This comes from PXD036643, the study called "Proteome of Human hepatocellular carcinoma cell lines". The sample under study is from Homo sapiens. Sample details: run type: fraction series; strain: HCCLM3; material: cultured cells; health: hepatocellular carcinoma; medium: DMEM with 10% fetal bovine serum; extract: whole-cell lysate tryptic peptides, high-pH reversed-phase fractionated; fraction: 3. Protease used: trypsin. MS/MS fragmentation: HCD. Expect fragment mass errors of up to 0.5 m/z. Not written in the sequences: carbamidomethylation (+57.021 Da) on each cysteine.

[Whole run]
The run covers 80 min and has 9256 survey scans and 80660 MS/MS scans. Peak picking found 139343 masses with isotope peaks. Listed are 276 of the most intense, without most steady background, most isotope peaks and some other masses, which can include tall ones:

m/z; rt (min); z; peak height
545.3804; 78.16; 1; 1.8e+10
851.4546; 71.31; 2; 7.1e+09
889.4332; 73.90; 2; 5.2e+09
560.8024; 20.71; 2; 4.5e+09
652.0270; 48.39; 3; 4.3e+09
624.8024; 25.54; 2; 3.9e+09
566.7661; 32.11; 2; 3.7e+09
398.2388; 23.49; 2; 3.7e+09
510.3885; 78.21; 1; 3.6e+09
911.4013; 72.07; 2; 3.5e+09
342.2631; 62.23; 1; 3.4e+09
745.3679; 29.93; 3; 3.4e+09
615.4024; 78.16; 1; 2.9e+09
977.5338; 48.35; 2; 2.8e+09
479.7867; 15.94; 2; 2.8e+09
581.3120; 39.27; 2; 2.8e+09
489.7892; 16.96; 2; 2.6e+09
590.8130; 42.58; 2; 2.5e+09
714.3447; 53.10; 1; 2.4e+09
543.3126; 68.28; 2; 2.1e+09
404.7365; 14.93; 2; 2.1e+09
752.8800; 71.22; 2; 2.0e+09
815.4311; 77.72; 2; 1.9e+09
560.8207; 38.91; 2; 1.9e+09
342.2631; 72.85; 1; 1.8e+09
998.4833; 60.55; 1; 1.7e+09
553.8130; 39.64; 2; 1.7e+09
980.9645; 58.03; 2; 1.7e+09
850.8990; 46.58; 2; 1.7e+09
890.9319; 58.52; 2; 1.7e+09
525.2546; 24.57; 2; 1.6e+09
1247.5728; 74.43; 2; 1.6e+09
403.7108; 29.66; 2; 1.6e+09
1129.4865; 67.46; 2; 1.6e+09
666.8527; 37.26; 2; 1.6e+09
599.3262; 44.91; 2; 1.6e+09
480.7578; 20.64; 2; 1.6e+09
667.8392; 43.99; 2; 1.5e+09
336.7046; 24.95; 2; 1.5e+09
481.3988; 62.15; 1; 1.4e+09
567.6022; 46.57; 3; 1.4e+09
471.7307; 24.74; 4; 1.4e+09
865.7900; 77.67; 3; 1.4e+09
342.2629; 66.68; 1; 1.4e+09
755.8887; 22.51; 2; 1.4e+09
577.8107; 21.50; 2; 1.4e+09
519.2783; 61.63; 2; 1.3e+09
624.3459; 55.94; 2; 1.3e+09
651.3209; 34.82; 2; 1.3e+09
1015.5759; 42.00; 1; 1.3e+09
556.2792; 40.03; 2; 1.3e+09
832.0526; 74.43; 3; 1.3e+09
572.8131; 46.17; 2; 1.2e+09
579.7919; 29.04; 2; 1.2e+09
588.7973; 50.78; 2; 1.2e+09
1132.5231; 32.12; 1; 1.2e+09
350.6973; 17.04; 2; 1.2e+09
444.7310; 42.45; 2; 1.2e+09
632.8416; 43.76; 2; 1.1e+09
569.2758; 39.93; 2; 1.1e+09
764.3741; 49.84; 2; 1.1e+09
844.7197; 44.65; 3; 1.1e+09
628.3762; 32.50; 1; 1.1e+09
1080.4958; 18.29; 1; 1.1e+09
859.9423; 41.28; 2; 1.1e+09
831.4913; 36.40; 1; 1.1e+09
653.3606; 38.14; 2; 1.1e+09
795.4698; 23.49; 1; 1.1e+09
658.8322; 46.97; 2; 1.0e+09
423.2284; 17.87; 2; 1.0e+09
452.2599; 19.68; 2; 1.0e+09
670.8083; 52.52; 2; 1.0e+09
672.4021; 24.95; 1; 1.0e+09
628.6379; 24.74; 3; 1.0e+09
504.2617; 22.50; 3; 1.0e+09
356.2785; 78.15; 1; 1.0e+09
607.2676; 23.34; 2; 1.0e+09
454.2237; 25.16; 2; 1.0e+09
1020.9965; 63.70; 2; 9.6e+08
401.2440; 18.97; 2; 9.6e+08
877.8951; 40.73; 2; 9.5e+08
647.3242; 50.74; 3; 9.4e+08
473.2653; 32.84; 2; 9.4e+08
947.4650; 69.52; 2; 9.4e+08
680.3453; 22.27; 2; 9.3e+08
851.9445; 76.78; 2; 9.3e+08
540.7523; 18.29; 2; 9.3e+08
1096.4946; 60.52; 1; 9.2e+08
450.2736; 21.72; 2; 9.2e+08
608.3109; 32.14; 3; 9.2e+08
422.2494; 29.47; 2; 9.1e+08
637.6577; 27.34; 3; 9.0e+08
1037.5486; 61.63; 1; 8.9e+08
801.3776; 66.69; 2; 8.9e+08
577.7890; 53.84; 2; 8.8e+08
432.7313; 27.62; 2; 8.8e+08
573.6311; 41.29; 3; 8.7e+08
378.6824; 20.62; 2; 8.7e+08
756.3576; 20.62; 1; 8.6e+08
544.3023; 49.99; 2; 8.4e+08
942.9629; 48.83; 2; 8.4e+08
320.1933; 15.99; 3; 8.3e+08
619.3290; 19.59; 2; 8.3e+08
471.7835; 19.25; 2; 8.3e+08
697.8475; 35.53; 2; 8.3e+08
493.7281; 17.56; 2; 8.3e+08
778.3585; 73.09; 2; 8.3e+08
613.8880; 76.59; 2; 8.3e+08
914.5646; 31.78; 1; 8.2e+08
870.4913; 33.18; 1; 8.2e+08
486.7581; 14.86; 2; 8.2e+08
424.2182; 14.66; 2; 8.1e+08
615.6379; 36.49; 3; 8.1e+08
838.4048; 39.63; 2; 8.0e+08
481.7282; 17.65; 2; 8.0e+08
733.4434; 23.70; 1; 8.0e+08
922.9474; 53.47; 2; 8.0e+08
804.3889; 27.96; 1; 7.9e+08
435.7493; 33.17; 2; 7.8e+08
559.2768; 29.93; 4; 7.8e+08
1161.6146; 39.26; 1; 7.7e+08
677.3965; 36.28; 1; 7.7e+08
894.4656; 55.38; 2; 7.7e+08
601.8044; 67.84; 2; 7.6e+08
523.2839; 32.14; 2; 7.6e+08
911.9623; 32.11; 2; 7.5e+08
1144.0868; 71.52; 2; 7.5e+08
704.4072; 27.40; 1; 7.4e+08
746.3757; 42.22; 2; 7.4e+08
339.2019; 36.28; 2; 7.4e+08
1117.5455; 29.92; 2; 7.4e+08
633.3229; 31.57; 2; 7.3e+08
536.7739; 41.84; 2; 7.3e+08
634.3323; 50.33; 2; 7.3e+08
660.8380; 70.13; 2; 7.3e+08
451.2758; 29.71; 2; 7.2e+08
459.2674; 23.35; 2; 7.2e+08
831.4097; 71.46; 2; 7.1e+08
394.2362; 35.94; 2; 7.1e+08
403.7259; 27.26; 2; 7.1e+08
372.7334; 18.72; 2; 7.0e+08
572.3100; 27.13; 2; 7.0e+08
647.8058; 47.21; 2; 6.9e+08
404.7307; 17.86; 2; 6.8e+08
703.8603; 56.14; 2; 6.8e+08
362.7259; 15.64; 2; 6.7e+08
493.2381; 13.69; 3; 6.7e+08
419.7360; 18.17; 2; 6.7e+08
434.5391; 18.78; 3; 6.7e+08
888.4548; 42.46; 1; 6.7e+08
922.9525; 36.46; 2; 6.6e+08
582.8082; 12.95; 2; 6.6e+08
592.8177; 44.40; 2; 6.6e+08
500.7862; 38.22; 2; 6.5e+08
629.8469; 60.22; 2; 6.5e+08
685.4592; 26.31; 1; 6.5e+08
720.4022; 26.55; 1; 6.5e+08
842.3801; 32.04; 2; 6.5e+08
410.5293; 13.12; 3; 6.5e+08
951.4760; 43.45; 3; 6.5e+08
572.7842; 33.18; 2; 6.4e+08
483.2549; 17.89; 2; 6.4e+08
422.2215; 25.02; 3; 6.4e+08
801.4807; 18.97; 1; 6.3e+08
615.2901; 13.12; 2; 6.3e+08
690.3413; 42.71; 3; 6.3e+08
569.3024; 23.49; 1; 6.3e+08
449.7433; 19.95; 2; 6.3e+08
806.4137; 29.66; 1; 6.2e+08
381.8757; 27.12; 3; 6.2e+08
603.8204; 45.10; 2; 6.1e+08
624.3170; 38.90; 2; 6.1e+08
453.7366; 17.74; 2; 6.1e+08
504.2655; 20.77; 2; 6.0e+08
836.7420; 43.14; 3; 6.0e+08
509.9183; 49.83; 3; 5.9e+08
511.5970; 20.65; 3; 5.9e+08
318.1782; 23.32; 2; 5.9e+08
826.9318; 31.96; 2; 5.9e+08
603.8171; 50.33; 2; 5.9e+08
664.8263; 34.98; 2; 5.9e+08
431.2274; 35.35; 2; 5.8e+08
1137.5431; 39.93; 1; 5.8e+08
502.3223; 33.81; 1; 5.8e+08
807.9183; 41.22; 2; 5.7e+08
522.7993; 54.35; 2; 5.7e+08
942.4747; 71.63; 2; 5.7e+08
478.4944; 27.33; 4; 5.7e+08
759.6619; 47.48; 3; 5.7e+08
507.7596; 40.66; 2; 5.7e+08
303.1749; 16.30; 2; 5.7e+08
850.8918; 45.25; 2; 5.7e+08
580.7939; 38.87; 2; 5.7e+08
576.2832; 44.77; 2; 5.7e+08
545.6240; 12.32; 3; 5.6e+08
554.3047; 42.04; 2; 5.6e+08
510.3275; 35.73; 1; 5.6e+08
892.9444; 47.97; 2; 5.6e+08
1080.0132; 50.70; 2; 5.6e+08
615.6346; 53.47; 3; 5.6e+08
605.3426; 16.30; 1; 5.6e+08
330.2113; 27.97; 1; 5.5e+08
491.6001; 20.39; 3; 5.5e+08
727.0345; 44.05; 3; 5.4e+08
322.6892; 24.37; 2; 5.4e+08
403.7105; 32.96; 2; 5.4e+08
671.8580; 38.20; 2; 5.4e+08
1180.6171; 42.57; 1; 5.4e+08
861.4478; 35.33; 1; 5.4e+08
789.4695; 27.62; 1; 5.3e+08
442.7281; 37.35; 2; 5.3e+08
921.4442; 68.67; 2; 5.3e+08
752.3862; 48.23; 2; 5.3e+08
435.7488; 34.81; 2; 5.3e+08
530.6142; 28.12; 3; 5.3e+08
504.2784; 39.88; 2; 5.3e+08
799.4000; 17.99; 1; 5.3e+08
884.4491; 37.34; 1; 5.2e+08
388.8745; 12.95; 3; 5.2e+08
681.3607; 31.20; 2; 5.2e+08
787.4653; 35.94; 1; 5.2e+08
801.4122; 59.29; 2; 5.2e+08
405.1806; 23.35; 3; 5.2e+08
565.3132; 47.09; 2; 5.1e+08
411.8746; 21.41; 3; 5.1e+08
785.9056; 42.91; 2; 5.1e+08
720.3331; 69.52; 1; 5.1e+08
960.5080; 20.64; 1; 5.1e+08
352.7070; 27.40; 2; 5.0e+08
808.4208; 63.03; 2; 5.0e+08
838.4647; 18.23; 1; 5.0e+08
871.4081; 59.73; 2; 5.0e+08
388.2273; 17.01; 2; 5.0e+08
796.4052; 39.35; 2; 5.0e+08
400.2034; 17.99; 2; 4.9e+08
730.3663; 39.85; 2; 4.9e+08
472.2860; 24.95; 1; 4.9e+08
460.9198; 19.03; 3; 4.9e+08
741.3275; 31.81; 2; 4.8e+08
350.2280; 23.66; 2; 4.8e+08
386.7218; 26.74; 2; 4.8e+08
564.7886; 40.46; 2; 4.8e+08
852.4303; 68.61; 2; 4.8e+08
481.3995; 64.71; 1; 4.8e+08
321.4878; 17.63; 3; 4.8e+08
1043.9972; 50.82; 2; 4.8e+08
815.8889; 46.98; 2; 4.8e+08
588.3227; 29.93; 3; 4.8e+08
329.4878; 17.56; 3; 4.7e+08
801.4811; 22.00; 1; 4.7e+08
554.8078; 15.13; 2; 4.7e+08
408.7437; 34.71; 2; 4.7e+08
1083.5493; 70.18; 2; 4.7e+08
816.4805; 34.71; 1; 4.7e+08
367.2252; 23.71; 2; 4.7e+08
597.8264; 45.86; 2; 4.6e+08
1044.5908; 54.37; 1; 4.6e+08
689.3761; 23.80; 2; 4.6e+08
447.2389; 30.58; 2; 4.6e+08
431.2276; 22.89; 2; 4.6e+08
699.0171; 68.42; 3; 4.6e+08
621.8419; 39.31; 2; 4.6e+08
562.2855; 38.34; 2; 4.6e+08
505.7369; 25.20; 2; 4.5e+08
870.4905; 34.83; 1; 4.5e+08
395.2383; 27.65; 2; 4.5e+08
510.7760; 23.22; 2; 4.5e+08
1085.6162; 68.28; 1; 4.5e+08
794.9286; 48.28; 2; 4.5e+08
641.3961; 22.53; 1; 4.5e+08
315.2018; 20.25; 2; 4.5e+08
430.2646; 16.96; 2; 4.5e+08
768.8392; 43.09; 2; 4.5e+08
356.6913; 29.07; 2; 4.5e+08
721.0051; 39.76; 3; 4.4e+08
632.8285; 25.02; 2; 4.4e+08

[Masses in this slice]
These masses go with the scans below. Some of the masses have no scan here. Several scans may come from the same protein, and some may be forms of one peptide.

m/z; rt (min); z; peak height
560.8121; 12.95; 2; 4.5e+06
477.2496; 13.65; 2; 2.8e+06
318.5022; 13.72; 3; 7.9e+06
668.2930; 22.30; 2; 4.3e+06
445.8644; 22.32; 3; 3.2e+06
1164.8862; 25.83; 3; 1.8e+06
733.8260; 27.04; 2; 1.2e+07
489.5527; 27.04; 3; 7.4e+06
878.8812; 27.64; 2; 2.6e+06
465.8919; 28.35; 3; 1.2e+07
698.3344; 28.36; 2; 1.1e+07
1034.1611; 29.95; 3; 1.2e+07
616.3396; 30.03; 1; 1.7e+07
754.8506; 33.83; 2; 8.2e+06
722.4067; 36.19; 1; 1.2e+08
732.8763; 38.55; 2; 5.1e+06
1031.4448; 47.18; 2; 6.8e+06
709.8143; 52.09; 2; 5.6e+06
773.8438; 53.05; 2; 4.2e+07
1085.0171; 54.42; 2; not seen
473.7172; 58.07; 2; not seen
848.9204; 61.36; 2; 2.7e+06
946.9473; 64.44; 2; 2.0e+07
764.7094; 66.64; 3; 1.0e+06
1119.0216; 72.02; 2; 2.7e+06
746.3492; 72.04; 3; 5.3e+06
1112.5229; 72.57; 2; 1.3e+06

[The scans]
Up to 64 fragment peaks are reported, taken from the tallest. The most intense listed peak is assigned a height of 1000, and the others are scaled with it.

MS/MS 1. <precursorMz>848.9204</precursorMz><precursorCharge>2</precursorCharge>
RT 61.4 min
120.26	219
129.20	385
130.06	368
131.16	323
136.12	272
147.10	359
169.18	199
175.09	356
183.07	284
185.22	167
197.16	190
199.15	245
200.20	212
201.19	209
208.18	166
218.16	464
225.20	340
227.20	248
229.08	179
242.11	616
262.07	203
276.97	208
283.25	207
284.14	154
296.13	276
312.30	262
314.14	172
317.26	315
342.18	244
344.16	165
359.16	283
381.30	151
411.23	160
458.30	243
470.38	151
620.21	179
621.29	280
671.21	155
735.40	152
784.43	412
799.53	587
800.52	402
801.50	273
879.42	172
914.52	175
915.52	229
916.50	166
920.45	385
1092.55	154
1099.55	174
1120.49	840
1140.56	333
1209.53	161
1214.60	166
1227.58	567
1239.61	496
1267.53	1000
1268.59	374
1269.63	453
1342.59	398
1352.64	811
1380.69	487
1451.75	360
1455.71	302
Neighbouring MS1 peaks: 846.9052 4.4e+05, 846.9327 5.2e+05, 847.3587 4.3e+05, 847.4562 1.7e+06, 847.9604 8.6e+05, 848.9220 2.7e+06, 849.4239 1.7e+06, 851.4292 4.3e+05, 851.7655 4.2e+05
Explained peaks: 147.10 y1; 218.16 y2; 317.26 y3; 914.52 y8; 1140.56 y10; 1227.58 y11; 1342.59 y12; 1455.71 y13; 242.11 b2; 470.38 b4; 920.45 b8; 1120.49 b10; 1267.53 b11; 1380.69 b12; 129.20 y1-H2O; 1209.53 y11-H2O; 225.20 b2-NH3; 120.26 F immonium; 1268.59 b11 isotope
Leading candidate: LQLDSPEDAEFIVAK with a sodium ion in place of a proton (+21.982 Da); the site is not settled
Estimated probability: 90%

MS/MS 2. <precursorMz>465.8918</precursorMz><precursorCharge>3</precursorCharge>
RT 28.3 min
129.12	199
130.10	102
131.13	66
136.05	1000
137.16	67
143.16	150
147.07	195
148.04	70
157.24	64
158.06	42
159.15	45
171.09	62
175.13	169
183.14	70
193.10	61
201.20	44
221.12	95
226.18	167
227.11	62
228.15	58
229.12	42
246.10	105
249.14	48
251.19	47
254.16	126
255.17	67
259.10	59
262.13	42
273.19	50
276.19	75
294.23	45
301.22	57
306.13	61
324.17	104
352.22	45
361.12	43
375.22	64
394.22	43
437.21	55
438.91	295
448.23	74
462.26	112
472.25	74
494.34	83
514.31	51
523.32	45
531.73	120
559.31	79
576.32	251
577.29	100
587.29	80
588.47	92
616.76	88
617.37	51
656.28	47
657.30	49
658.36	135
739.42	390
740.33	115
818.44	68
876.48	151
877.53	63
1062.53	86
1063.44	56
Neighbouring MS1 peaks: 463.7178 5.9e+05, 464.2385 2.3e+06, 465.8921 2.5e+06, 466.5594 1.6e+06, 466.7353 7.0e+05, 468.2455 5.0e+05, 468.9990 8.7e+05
Explained peaks: 175.13 y1; 276.19 y2; 375.22 y3; 462.26 y4; 576.32 y5; 739.42 y6; 876.48 y7; 438.91 y7^2+; 1062.53 y9; 531.73 y9^2+; 588.47 y10^2+; 616.76 y11^2+; 221.12 b2; 657.30 b6; 559.31 y5-NH3; 494.34 y8-H2O^2+; 193.10 a2; 306.13 a3; 136.05 Y immonium; 577.29 y5 isotope; 740.33 y6 isotope; 877.53 y7 isotope; 1063.44 y9 isotope
Leading candidate: YGLGEHYNSVTR
Estimated probability: 99%

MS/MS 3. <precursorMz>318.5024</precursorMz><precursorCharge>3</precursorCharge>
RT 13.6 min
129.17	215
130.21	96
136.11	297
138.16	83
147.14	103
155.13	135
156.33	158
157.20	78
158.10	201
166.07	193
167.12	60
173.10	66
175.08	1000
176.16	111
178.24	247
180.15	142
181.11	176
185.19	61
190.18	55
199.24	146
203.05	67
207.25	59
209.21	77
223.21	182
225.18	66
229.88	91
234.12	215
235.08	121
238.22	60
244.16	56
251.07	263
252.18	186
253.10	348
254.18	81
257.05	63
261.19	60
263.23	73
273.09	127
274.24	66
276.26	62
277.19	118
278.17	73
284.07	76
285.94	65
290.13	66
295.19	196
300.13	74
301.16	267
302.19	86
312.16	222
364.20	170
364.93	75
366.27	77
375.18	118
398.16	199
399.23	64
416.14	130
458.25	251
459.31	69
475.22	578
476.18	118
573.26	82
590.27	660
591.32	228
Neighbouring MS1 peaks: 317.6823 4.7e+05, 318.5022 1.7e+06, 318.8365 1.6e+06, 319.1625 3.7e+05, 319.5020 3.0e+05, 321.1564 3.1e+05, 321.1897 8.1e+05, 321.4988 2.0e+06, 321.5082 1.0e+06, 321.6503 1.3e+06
Explained peaks: 175.08 y1; 312.16 y2; 475.22 y3; 590.27 y4; 158.10 y1-NH3; 458.25 y3-NH3; 209.21 b2-H2O; 364.20 b3 or y5^2+; 136.11 Y immonium; 459.31 y3-NH3 isotope; 476.18 y3 isotope; 591.32 y4 isotope
Leading candidate: LLHDYHR
Estimated probability: 90%

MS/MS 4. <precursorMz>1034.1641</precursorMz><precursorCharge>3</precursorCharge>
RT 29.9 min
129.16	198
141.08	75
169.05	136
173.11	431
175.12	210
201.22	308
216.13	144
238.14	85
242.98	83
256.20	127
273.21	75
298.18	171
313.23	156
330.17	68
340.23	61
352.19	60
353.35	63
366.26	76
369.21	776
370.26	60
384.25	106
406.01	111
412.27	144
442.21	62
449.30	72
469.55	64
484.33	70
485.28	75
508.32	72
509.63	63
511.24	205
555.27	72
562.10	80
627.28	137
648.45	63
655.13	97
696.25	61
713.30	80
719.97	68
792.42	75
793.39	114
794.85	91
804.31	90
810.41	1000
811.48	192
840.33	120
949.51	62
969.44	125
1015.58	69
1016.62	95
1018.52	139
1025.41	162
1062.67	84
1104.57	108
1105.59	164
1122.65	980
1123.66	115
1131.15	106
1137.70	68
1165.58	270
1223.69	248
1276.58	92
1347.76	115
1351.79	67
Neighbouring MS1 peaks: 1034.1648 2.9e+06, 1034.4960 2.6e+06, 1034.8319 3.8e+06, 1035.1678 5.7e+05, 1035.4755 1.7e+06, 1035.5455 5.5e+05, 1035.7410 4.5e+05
Explained peaks: 175.12 y1; 369.21 y3; 484.33 y4; 242.98 y4^2+; 555.27 y5; 713.30 y7; 810.41 y8; 406.01 y8^2+; 1025.41 y10; 1122.65 y11; 562.10 y11^2+; 1223.69 y12; 1351.79 y13; 719.97 y14^2+; 804.31 y16^2+; 1062.67 y23^2+; 1131.15 y24^2+; 201.22 b2; 330.17 b3; 627.28 b6; 840.33 b8; 1105.59 b11; 1276.58 b14; 1347.76 b15; 352.19 y3-NH3; 696.25 y7-NH3; 792.42 y8-H2O; 793.39 y8-NH3; 1104.57 y11-H2O; 1016.62 b10-H2O; 173.11 a2; 949.51 a9; 370.26 y3 isotope; 811.48 y8 isotope; 1123.66 y11 isotope
Leading candidate: SLEPAENVHGAGGGAFPASQTPSKPASADGHR
Estimated probability: 99%

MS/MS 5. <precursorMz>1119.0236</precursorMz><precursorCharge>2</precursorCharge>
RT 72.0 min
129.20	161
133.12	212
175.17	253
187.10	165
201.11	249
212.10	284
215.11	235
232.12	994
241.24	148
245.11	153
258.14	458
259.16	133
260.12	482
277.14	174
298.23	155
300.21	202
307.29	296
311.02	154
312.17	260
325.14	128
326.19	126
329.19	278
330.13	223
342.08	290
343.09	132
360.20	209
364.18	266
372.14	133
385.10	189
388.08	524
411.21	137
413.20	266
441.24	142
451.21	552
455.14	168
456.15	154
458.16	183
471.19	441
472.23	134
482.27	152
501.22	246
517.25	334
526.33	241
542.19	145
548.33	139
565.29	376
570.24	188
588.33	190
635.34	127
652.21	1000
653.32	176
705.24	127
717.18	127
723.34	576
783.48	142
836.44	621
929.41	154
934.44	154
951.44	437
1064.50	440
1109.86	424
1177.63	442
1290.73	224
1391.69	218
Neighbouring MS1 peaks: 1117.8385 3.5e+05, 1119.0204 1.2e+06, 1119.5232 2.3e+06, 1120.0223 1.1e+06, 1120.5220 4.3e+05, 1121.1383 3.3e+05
Explained peaks: 307.29 y2; 364.18 y3; 451.21 y4; 565.29 y5; 652.21 y6; 723.34 y7; 836.44 y8; 951.44 y9; 1064.50 y10; 1177.63 y11; 1290.73 y12; 1391.69 y13; 260.12 b2; 388.08 b3; 517.25 b4; 588.33 b5; 717.18 b6; 129.20 y1-H2O; 635.34 y6-NH3; 705.24 y7-H2O; 934.44 y9-NH3; 570.24 b5-H2O; 929.41 b8-H2O; 133.12 a1; 232.12 a2; 360.20 a3; 1109.86 precursor-H2O^2+; 653.32 y6 isotope
Leading candidate: CVQEAEETLLIDIASNSGCK
Estimated probability: 99%

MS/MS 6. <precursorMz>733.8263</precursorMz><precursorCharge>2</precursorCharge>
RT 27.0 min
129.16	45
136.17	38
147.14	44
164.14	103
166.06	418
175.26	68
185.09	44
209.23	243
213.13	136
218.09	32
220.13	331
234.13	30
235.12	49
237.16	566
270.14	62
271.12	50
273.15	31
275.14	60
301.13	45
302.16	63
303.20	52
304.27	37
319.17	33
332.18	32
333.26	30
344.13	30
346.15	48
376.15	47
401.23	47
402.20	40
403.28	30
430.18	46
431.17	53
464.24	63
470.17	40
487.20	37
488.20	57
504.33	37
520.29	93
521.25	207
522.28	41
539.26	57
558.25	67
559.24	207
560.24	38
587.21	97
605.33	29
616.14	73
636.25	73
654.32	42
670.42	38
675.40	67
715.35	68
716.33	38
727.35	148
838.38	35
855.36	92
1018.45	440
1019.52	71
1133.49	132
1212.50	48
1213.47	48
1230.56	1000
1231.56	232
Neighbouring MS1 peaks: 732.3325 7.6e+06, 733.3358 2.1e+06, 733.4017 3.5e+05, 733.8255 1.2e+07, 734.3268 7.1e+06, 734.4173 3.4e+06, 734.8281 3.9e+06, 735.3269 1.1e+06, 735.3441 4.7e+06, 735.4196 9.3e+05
Explained peaks: 175.26 y1; 319.17 y3; 539.26 y5; 670.42 y6; 727.35 y7; 855.36 y8; 1018.45 y9; 1133.49 y10; 1230.56 y11; 237.16 b2; 301.13 y3-H2O; 302.16 y3-NH3; 464.24 y4-H2O; 521.25 y5-H2O; 838.38 y8-NH3; 1212.50 y11-H2O; 1213.47 y11-NH3; 431.17 b4-H2O; 209.23 a2; 136.17 Y immonium; 1019.52 y9 isotope; 1231.56 y11 isotope
Leading candidate: VHPDYQGMGYGSR
Estimated probability: 99%

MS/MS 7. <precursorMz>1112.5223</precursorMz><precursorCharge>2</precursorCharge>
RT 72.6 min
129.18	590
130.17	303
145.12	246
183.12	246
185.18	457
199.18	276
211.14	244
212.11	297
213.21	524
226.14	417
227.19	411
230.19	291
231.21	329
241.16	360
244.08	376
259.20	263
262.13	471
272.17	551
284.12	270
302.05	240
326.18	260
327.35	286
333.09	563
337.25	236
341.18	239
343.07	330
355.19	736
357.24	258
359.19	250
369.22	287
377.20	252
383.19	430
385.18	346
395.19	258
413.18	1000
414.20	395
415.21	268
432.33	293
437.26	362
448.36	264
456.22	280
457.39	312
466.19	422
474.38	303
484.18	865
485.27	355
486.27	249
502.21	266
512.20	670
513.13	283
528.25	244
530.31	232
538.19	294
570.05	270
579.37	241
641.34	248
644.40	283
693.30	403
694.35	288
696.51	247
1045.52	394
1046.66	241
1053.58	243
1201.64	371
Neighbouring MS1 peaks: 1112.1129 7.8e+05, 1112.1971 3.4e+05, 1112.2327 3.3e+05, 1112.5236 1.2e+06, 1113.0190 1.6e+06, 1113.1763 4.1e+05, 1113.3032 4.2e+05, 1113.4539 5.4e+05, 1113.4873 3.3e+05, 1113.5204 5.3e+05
Explained peaks: 262.13 y2; 333.09 y3; 432.33 y4; 579.37 y5; 693.30 y6; 259.20 b2; 530.31 b5; 129.18 y1-H2O; 241.16 b2-H2O; 357.24 b3-NH3; 413.18 b4-H2O; 512.20 b5-H2O; 231.21 a2; 502.21 a5; 414.20 b4-H2O isotope
Leading candidate: EEN[Deamidated]GVLVLNDANFDNFVADK
Estimated probability: 85%
Could also be: none of these, probability 15%

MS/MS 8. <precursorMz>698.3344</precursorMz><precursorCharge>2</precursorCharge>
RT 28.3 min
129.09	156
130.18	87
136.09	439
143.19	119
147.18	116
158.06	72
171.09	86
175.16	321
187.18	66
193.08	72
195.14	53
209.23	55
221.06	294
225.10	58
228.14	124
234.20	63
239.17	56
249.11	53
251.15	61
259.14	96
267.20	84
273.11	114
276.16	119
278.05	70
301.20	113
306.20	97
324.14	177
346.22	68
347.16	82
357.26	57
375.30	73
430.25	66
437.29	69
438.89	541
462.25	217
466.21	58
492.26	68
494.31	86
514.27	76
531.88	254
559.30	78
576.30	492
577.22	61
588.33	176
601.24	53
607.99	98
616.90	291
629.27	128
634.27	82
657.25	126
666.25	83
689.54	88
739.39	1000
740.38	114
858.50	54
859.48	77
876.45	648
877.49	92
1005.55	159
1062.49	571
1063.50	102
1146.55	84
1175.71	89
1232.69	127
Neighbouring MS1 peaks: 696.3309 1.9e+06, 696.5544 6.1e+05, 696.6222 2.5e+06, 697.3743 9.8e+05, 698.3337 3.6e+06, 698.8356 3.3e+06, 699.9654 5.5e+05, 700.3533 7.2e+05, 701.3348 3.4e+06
The same neutral mass as scan 2, in a different charge state and at about the same time. Shared peaks include scan 2's y5, y6, y7, y7^2+, y9, y9^2+, y10^2+ and y11^2+.
Explained peaks: 175.16 y1; 276.16 y2; 375.30 y3; 462.25 y4; 576.30 y5; 739.39 y6; 876.45 y7; 438.89 y7^2+; 1005.55 y8; 1062.49 y9; 531.88 y9^2+; 1175.71 y10; 588.33 y10^2+; 1232.69 y11; 616.90 y11^2+; 221.06 b2; 657.25 b6; 158.06 y1-NH3; 259.14 y2-NH3; 357.26 y3-H2O; 559.30 y5-NH3; 858.50 y7-H2O; 859.48 y7-NH3; 494.31 y8-H2O^2+; 607.99 y11-H2O^2+; 193.08 a2; 306.20 a3; 492.26 a5; 629.27 a6; 689.54 precursor-H2O^2+; 577.22 y5 isotope; 740.38 y6 isotope; 877.49 y7 isotope; 1063.50 y9 isotope
Leading candidate: YGLGEHYNSVTR
Estimated probability: 99%

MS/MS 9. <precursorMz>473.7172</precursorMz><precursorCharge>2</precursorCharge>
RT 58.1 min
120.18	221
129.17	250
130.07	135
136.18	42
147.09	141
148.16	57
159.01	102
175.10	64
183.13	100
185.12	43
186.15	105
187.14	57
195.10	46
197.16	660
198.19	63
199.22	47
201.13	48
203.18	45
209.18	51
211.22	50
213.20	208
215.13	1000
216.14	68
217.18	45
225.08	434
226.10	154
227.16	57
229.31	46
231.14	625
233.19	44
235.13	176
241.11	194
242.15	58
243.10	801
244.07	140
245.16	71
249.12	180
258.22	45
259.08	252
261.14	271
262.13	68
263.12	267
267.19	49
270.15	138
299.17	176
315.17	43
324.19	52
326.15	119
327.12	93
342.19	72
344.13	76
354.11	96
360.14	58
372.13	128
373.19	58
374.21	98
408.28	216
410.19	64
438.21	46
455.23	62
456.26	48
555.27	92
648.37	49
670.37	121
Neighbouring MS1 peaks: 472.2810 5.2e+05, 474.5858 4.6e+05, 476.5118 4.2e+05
Explained peaks: 147.09 y1; 261.14 y2; 408.28 y3; 555.27 y4; 670.37 y5; 129.17 y1-H2O; 243.10 y2-H2O; 259.08 b2-H2O; 374.21 b3-H2O; 249.12 a2; 120.18 F immonium
Leading candidate: EFDFFNK
Estimated probability: 95%

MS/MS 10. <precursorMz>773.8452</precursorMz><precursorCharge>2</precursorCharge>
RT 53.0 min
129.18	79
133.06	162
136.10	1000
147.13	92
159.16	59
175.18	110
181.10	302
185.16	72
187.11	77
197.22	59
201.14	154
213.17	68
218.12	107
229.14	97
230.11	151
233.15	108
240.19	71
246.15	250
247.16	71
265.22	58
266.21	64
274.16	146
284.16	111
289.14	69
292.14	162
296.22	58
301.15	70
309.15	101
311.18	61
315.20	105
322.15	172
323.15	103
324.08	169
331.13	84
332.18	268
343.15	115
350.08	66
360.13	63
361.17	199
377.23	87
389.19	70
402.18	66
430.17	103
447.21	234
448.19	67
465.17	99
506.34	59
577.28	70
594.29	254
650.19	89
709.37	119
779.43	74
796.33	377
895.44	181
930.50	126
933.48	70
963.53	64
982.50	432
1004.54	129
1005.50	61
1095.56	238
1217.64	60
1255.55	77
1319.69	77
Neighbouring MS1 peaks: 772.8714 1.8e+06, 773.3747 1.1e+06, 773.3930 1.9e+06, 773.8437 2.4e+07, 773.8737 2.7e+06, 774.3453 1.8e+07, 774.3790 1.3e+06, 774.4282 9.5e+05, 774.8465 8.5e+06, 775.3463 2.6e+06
Explained peaks: 147.13 y1; 218.12 y2; 332.18 y3; 447.21 y4; 594.29 y5; 709.37 y6; 796.33 y7; 895.44 y8; 982.50 y9; 1095.56 y10; 1255.55 y11; 292.14 b3; 201.14 y2-NH3; 315.20 y3-NH3; 430.17 y4-NH3; 577.28 y5-NH3; 779.43 y7-NH3; 274.16 b3-H2O; 136.10 Y immonium
Leading candidate: GAYCLSVSDFDNAK
Estimated probability: 99%

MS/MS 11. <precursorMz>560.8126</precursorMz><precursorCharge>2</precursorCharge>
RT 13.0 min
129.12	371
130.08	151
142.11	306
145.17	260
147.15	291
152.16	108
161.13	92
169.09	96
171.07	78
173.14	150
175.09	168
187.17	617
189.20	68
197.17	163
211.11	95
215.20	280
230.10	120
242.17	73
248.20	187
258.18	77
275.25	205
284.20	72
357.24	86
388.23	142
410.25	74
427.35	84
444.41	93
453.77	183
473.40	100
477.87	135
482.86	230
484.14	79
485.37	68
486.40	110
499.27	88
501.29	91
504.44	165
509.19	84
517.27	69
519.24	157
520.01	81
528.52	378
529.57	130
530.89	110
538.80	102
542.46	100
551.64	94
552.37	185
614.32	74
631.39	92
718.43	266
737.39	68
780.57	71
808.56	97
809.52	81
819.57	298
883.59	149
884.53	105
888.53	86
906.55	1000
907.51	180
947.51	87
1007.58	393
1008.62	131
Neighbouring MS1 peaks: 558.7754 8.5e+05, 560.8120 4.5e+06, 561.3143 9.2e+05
Explained peaks: 147.15 y1; 275.25 y2; 388.23 y3; 517.27 y4; 631.39 y5; 718.43 y6; 819.57 y7; 410.25 y7^2+; 906.55 y8; 453.77 y8^2+; 1007.58 y9; 504.44 y9^2+; 215.20 b2; 129.12 y1-H2O; 258.18 y2-NH3; 614.32 y5-NH3; 888.53 y8-H2O; 197.17 b2-H2O; 284.20 b3-H2O; 187.17 a2; 907.51 y8 isotope; 1008.62 y9 isotope
Leading candidate: LTSTSNELKK
Estimated probability: 99%

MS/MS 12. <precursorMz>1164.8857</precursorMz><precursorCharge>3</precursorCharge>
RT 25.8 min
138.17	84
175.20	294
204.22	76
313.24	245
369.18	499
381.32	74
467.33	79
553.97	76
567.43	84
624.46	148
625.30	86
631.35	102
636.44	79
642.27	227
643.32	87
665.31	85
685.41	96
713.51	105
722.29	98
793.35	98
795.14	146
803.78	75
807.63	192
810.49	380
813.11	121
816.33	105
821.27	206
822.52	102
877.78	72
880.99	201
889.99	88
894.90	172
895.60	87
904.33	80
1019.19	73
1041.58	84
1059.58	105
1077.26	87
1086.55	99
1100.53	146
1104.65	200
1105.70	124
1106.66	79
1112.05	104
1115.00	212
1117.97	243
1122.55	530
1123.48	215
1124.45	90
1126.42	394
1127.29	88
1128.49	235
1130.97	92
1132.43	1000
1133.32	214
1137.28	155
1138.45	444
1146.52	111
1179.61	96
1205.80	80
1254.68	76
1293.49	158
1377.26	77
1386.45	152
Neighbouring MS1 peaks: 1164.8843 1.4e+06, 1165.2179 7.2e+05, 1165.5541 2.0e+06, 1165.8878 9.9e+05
Against scan 4, this peptide measures about 392.16 Da heavier. Recurring here: scan 4's y1, y3, y8, y11 and y24^2+. Shifted by that mass: that scan's b3 to 722.29 (b5 here).
Explained peaks: 175.20 y1; 369.18 y3; 642.27 y6; 810.49 y8; 1122.55 y11; 803.78 y16^2+; 877.78 y17^2+; 1130.97 y24^2+; 1386.45 y29^2+; 313.24 b2; 722.29 b5; 567.43 b9^2+; 685.41 b11^2+; 793.35 y8-NH3; 636.44 b11-H3PO4^2+; 1019.19 b20-H2O^2+; 1086.55 b22-H3PO4^2+; 1126.42 b22-H2O^2+; 1137.28 b23-H3PO4^2+; 894.90 b18-H3PO4^2+ or b27-H3PO4^3+; 1132.43 precursor-H3PO4^3+; 643.32 y6 isotope; 1123.48 y11 isotope
Leading candidate: RRS[Phospho]LEPAENVHGAGGGAFPASQTPSKPASADGHR
Estimated probability: 90%

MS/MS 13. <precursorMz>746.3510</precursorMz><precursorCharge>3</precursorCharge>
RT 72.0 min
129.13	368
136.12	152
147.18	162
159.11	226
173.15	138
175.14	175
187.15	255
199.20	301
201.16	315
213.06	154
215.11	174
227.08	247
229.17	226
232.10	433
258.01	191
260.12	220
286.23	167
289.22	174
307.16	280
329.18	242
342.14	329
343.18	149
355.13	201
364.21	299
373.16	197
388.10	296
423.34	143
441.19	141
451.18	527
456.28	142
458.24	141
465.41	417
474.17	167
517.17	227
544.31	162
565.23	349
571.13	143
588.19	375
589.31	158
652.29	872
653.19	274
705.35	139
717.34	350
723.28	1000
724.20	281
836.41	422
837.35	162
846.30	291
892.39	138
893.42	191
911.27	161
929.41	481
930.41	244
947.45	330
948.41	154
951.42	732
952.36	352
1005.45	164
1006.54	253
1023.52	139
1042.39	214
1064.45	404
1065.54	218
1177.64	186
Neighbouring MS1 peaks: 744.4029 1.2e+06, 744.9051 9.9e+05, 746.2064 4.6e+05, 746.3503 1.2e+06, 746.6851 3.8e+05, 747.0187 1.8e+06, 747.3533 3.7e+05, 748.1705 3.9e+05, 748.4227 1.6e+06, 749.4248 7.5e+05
Same neutral mass as scan 5, at another charge and at about the same time. The peaks in common include scan 5's y4, y5, y6, y7, y8, y9, y10 and y11.
Explained peaks: 147.18 y1; 307.16 y2; 364.21 y3; 451.18 y4; 565.23 y5; 652.29 y6; 723.28 y7; 836.41 y8; 951.42 y9; 1064.45 y10; 1177.64 y11; 260.12 b2; 388.10 b3; 517.17 b4; 588.19 b5; 717.34 b6; 846.30 b7; 947.45 b8; 129.13 y1-H2O; 289.22 y2-H2O; 929.41 b8-H2O; 1042.39 b9-H2O; 232.10 a2; 653.19 y6 isotope; 724.20 y7 isotope; 837.35 y8 isotope; 930.41 b8-H2O isotope; 948.41 b8 isotope; 952.36 y9 isotope; 1065.54 y10 isotope
Leading candidate: CVQEAEETLLIDIASNSGCK
Estimated probability: 99%

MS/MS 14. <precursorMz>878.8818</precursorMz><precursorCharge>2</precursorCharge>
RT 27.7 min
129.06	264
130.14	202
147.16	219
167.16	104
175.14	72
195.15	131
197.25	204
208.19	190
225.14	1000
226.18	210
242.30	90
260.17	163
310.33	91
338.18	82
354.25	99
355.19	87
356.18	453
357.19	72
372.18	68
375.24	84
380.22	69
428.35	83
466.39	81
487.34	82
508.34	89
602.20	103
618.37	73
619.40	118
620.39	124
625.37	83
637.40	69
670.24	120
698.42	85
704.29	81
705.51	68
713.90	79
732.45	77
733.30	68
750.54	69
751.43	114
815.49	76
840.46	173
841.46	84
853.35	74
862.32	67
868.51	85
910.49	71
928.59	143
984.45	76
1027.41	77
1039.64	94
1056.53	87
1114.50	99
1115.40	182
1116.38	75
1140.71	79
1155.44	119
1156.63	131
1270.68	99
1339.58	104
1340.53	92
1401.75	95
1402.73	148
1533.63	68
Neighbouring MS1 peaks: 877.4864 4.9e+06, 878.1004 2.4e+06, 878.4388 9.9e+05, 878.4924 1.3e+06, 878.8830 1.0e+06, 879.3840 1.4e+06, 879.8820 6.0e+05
Explained peaks: 147.16 y1; 260.17 y2; 928.59 y9; 1056.53 y10; 1270.68 y12; 1401.75 y13; 225.14 b2; 356.18 b3; 602.20 b5; 1339.58 b12; 713.90 b13^2+; 129.06 y1-H2O; 242.30 y2-H2O; 853.35 y8-H2O; 910.49 y9-H2O; 338.18 b3-H2O; 197.25 a2; 487.34 b4 or b9^2+; 357.19 b3 isotope; 1340.53 b12 isotope
Leading candidate: SHMMDVQGSTQDSAIK plus a sodium ion in place of a proton (+21.982 Da), site not determined
Estimated probability: 90%

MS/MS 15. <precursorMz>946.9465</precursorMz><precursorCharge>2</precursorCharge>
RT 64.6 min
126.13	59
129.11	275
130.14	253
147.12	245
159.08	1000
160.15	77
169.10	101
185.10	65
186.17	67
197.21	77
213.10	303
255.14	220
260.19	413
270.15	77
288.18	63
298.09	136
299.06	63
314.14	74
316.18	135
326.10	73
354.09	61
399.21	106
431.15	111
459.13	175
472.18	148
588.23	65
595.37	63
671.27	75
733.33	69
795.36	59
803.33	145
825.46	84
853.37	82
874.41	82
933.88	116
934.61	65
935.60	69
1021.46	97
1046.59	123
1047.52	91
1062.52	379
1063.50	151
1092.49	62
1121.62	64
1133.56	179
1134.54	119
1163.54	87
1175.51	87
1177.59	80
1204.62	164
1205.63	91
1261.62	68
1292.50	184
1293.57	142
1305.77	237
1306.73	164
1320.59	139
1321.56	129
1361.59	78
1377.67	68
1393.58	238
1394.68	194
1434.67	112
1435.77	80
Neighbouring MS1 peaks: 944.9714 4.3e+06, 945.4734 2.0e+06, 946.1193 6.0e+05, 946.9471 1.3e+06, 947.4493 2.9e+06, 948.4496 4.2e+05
Explained peaks: 147.12 y1; 260.19 y2; 1320.59 y11; 1377.67 y12; 314.14 b3; 803.33 b8; 129.11 y1-H2O; 671.27 b7-NH3; 1321.56 y11 isotope
Leading candidate: EALSDGDDLRDFPSDLK
Estimated probability: 75%
Could also be: NAASSEEAKAEETGGGKEK, probability 10%; none of these, probability 15%
Another sequence also explains some of the peaks.

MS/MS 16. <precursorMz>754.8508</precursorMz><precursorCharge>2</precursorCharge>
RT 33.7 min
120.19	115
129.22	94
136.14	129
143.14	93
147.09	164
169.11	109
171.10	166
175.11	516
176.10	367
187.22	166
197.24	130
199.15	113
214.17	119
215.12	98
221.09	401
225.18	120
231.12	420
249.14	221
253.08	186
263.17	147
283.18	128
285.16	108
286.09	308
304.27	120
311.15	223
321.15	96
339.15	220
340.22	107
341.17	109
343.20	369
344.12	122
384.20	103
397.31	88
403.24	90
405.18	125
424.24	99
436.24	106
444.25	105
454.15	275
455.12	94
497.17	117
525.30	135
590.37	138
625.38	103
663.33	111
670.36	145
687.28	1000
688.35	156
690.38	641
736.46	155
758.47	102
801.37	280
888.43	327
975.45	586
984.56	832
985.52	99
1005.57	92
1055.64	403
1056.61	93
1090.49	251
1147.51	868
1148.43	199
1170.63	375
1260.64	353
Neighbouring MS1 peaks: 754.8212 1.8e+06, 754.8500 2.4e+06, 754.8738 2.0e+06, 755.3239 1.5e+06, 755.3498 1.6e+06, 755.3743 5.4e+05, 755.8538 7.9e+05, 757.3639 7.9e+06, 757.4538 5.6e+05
Explained peaks: 175.11 y1; 304.27 y2; 405.18 y3; 590.37 y5; 687.28 y6; 801.37 y7; 888.43 y8; 975.45 y9; 1090.49 y10; 1147.51 y11; 1260.64 y12; 249.14 b2; 670.36 y6-NH3; 231.12 b2-H2O; 690.38 b7-H2O; 221.09 a2; 688.35 y6 isotope; 1148.43 y11 isotope
Leading candidate: FTLGDSSNPGQTER
Estimated probability: 99%

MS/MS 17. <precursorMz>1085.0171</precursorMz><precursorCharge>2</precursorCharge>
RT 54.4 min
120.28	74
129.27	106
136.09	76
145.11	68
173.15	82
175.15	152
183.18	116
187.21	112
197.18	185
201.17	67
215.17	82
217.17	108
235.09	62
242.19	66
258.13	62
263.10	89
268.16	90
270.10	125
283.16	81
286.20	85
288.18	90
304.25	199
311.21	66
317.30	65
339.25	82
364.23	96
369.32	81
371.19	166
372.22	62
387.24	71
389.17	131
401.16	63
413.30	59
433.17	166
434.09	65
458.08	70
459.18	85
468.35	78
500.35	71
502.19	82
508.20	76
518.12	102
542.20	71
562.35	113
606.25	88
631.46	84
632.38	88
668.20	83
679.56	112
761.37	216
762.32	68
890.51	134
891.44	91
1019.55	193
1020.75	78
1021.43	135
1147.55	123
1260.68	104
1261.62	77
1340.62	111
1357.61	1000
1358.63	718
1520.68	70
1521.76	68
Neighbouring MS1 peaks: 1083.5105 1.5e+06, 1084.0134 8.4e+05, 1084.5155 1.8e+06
Explained peaks: 175.15 y1; 304.25 y2; 433.17 y3; 562.35 y4; 761.37 y6; 890.51 y7; 1019.55 y8; 1147.55 y9; 1260.68 y10; 1357.61 y11; 679.56 y11^2+; 1520.68 y12; 215.17 b2; 286.20 b3; 387.24 b4; 502.19 b5; 1340.62 y11-NH3; 197.18 b2-H2O; 268.16 b3-H2O; 369.32 b4-H2O; 632.38 b6-NH3; 187.21 a2; 258.13 a3; 120.28 F immonium; 136.09 Y immonium; 434.09 y3 isotope; 762.32 y6 isotope; 1020.75 y8 isotope; 1358.63 y11 isotope; 1521.76 y12 isotope
Leading candidate: ITATDFYPLQEEAKEEER
Estimated probability: 99%

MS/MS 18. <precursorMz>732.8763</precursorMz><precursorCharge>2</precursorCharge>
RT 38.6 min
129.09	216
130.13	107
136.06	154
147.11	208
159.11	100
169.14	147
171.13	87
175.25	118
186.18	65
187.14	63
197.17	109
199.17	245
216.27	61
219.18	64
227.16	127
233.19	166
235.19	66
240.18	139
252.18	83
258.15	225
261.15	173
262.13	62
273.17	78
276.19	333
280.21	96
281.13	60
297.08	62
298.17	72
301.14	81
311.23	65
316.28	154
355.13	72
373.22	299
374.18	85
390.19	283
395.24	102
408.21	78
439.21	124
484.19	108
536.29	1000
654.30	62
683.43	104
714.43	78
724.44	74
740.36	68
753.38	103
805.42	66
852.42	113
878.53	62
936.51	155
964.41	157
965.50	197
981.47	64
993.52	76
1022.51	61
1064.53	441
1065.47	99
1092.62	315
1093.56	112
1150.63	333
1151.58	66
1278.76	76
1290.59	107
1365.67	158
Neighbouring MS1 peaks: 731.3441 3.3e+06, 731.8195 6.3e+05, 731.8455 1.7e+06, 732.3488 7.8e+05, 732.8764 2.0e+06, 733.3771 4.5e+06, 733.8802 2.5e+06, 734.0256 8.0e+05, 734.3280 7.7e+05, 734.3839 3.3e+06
Explained peaks: none
Leading candidate: no peptide assigned

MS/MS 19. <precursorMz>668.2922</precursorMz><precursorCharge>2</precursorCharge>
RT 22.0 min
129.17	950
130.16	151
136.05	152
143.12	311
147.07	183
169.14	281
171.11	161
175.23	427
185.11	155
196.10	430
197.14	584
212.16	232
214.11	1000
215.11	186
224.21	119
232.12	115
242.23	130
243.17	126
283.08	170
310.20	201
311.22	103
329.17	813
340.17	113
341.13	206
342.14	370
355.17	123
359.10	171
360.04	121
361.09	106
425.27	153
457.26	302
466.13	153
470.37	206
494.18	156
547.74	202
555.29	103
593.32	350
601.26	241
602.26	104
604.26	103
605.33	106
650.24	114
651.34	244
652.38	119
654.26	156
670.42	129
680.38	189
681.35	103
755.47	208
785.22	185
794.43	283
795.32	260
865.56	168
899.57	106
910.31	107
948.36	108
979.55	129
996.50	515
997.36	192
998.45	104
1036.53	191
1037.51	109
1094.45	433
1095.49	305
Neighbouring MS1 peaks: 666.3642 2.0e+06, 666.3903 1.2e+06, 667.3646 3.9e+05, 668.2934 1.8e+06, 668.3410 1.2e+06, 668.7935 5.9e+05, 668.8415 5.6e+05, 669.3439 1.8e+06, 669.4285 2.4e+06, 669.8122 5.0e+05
Explained peaks: 147.07 y1; 310.20 y2; 601.26 y4; 795.32 y6; 910.31 y7; 997.36 y8; 1094.45 y9; 547.74 y9^2+; 604.26 y10^2+; 242.23 b2; 129.17 y1-H2O; 224.21 b2-H2O; 214.11 a2; 136.05 Y immonium; 602.26 y4 isotope; 998.45 y8 isotope; 1095.49 y9 isotope
Leading candidate: QIPSDGHCMYK
Estimated probability: 99%

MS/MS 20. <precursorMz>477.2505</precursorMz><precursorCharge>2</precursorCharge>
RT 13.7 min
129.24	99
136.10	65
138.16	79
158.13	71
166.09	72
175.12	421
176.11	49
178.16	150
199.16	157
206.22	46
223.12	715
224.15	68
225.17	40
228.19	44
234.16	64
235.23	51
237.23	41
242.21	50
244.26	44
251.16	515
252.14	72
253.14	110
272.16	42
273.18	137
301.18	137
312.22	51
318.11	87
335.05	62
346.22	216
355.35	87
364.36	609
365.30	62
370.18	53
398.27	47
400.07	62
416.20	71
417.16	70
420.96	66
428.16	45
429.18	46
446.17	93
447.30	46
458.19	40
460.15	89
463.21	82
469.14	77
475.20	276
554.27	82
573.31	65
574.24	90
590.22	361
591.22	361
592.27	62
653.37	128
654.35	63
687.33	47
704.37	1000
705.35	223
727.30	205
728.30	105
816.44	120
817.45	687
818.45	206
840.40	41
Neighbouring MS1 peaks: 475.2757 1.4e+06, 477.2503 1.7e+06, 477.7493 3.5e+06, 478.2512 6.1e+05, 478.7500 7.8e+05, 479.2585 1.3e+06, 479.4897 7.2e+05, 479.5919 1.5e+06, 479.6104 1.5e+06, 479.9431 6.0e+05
The same neutral mass as scan 3, in a different charge state and at about the same time. Recurring here: that scan's y1, y2, y3 and y4.
Explained peaks: 175.12 y1; 312.22 y2; 475.20 y3; 590.22 y4; 727.30 y5; 840.40 y6; 158.13 y1-NH3; 458.19 y3-NH3; 573.31 y4-NH3; 355.35 y5-H2O^2+; 346.22 b3-H2O; 199.16 a2; 364.36 y5^2+ or b3; 136.10 Y immonium; 728.30 y5 isotope
Leading candidate: LLHDYHR
Estimated probability: 99%

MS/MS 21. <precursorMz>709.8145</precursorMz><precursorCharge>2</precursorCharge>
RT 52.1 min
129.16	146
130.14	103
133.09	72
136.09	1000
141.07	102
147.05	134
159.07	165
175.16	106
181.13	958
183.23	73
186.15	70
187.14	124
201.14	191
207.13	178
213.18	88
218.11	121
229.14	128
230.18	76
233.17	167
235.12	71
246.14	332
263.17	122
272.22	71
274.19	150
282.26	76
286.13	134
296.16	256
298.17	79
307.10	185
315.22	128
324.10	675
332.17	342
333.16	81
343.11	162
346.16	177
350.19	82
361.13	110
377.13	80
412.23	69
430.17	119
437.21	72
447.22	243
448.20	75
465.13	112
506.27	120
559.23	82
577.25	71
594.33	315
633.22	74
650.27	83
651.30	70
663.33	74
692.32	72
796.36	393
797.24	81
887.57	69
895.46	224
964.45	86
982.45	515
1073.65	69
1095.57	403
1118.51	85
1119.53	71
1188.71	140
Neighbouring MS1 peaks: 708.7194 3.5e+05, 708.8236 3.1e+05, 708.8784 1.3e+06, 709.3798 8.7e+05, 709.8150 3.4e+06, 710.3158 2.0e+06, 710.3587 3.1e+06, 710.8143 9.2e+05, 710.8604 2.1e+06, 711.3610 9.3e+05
Relative to scan 10, the neutral mass is about 128.06 Da lighter. Recurring here: scan 10's y2, y3, y4, y5, y7, y8, y9 and y10.
Explained peaks: 147.05 y1; 218.11 y2; 332.17 y3; 447.22 y4; 594.33 y5; 796.36 y7; 895.46 y8; 982.45 y9; 1095.57 y10; 324.10 b2; 437.21 b3; 129.16 y1-H2O; 201.14 y2-NH3; 315.22 y3-NH3; 430.17 y4-NH3; 577.25 y5-NH3; 346.16 y6-H2O^2+; 964.45 y9-H2O; 307.10 b2-NH3; 506.27 b4-H2O; 296.16 a2; 797.24 y7 isotope
Leading candidate: YCLSVSDFDNAK
Estimated probability: 99%

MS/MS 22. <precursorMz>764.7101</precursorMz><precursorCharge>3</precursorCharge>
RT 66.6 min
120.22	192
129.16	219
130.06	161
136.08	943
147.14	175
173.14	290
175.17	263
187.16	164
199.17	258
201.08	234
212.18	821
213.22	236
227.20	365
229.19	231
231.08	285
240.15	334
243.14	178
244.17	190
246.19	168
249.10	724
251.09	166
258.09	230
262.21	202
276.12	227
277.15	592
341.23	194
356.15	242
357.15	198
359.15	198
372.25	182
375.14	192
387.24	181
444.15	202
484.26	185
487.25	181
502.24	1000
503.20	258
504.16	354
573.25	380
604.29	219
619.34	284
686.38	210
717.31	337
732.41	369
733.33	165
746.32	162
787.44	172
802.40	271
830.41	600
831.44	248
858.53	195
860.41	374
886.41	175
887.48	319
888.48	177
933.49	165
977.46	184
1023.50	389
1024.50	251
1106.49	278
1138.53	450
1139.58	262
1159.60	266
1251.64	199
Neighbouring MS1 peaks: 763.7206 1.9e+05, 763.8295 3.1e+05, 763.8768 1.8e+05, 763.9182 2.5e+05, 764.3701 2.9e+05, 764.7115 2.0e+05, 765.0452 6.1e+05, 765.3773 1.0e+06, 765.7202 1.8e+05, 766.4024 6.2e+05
Explained peaks: 147.14 y1; 276.12 y2; 502.24 y4; 573.25 y5; 686.38 y6; 787.44 y7; 858.53 y8; 444.15 b4; 604.29 b5; 717.31 b6; 359.15 b6^2+; 830.41 b7; 977.46 b8; 1106.49 b9; 860.41 b16^2+; 129.16 y1-H2O; 484.26 y4-H2O; 802.40 a7; 120.22 F immonium; 503.20 y4 isotope; 831.44 b7 isotope
Leading candidate: GRDDCLLFEAGTVATLAPEEK
Estimated probability: 99%

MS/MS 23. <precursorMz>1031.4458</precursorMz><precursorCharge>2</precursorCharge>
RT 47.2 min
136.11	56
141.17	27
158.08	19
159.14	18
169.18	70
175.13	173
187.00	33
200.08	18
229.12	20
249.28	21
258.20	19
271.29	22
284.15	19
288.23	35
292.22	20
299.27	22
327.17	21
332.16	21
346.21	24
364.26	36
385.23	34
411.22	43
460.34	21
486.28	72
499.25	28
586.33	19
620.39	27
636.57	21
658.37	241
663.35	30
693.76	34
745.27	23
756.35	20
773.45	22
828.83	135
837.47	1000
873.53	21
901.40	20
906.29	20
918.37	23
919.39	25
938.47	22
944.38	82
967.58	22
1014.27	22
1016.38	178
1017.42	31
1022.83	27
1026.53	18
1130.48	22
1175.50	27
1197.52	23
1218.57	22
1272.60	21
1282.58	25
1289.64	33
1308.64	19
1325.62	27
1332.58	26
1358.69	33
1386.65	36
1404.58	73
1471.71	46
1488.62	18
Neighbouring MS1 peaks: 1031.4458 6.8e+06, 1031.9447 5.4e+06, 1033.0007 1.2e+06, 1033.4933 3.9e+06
Explained peaks: 175.13 y1; 288.23 y2; 658.37 y6; 773.45 y7; 901.40 y8; 938.47 y16^2+; 187.00 b2; 411.22 b4; 1289.64 b11; 1404.58 b12; 158.08 y1-NH3; 271.29 y2-NH3; 385.23 y3-NH3; 499.25 y4-NH3; 756.35 y7-NH3; 1175.50 y10-NH3; 169.18 b2-H2O; 1272.60 b11-NH3; 1386.65 b12-H2O; 136.11 Y immonium
Leading candidate: GESDPAYQQYQDAANNLR + a sodium ion in place of a proton (+21.982 Da) (site open)
Estimated probability: 40%
Could also be: none of these, probability 60%

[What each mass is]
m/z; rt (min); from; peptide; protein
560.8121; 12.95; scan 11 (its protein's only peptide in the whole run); LTSTSNELKK; UVRAG (rests on one peptide)
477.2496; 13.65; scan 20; LLHDYHR; TBC1D4 (or a close relative)
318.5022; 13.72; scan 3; LLHDYHR; TBC1D4 (or a close relative)
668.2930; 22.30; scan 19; QIPSDGHCMYK; OTUD6B
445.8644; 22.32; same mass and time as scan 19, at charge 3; QIPSDGHCMYK; OTUD6B
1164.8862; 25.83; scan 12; RRS[Phospho]LEPAENVHGAGGGAFPASQTPSKPASADGHR; SRC
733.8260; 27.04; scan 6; VHPDYQGMGYGSR; NAT10
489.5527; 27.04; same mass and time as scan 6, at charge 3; VHPDYQGMGYGSR; NAT10
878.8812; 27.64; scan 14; SHMMDVQGSTQDSAIK plus a sodium ion in place of a proton (+21.982 Da), site not determined; PDIA4
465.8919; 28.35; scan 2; YGLGEHYNSVTR; OTUD6B
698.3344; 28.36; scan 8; YGLGEHYNSVTR; OTUD6B
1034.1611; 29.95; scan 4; SLEPAENVHGAGGGAFPASQTPSKPASADGHR; SRC
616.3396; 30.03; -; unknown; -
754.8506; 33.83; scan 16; FTLGDSSNPGQTER; ZPR1
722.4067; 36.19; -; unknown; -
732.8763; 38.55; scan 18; unknown; -
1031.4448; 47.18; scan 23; GESDPAYQQYQDAANNLR, carrying a sodium ion in place of a proton (+21.982 Da) at an undetermined site (only a guess); PDIA4, if the peptide is right
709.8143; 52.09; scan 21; YCLSVSDFDNAK; SRC
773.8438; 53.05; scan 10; GAYCLSVSDFDNAK; SRC
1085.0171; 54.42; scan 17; ITATDFYPLQEEAKEEER; SYNJ2
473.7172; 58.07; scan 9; EFDFFNK; PI4KA (or a close relative)
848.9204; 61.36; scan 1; LQLDSPEDAEFIVAK plus a sodium ion in place of a proton (+21.982 Da), site not determined; PSMD3
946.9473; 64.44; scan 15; EALSDGDDLRDFPSDLK (uncertain); XPC, if the peptide is right
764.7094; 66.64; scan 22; GRDDCLLFEAGTVATLAPEEK; SYNJ2
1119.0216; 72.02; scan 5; CVQEAEETLLIDIASNSGCK; OCRL
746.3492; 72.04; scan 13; CVQEAEETLLIDIASNSGCK; OCRL
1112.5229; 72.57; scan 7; EEN[Deamidated]GVLVLNDANFDNFVADK; PDIA4

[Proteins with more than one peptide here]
- Scans 2, 8 and 19: 2 peptides of Deubiquitinase OTUD6B (OTUD6B, Q8N6M0). These scans cover residues 151-161 and 272-283 of its 293 residues.
- Scans 4, 10, 12 and 21: 4 peptides of Proto-oncogene tyrosine-protein kinase Src (SRC, P12931). These scans cover residues 15-48 and 185-198 of its 536 residues.
- Scans 7 and 14: 2 peptides of Protein disulfide-isomerase A4 (PDIA4, P13667). These scans cover residues 60-79 and 371-386 of its 645 residues. Scan 23 may belong here too.
- Scans 17 and 22: 2 peptides of Synaptojanin-2 (SYNJ2, O15056). These scans cover residues 27-47 and 99-116 of its 1496 residues.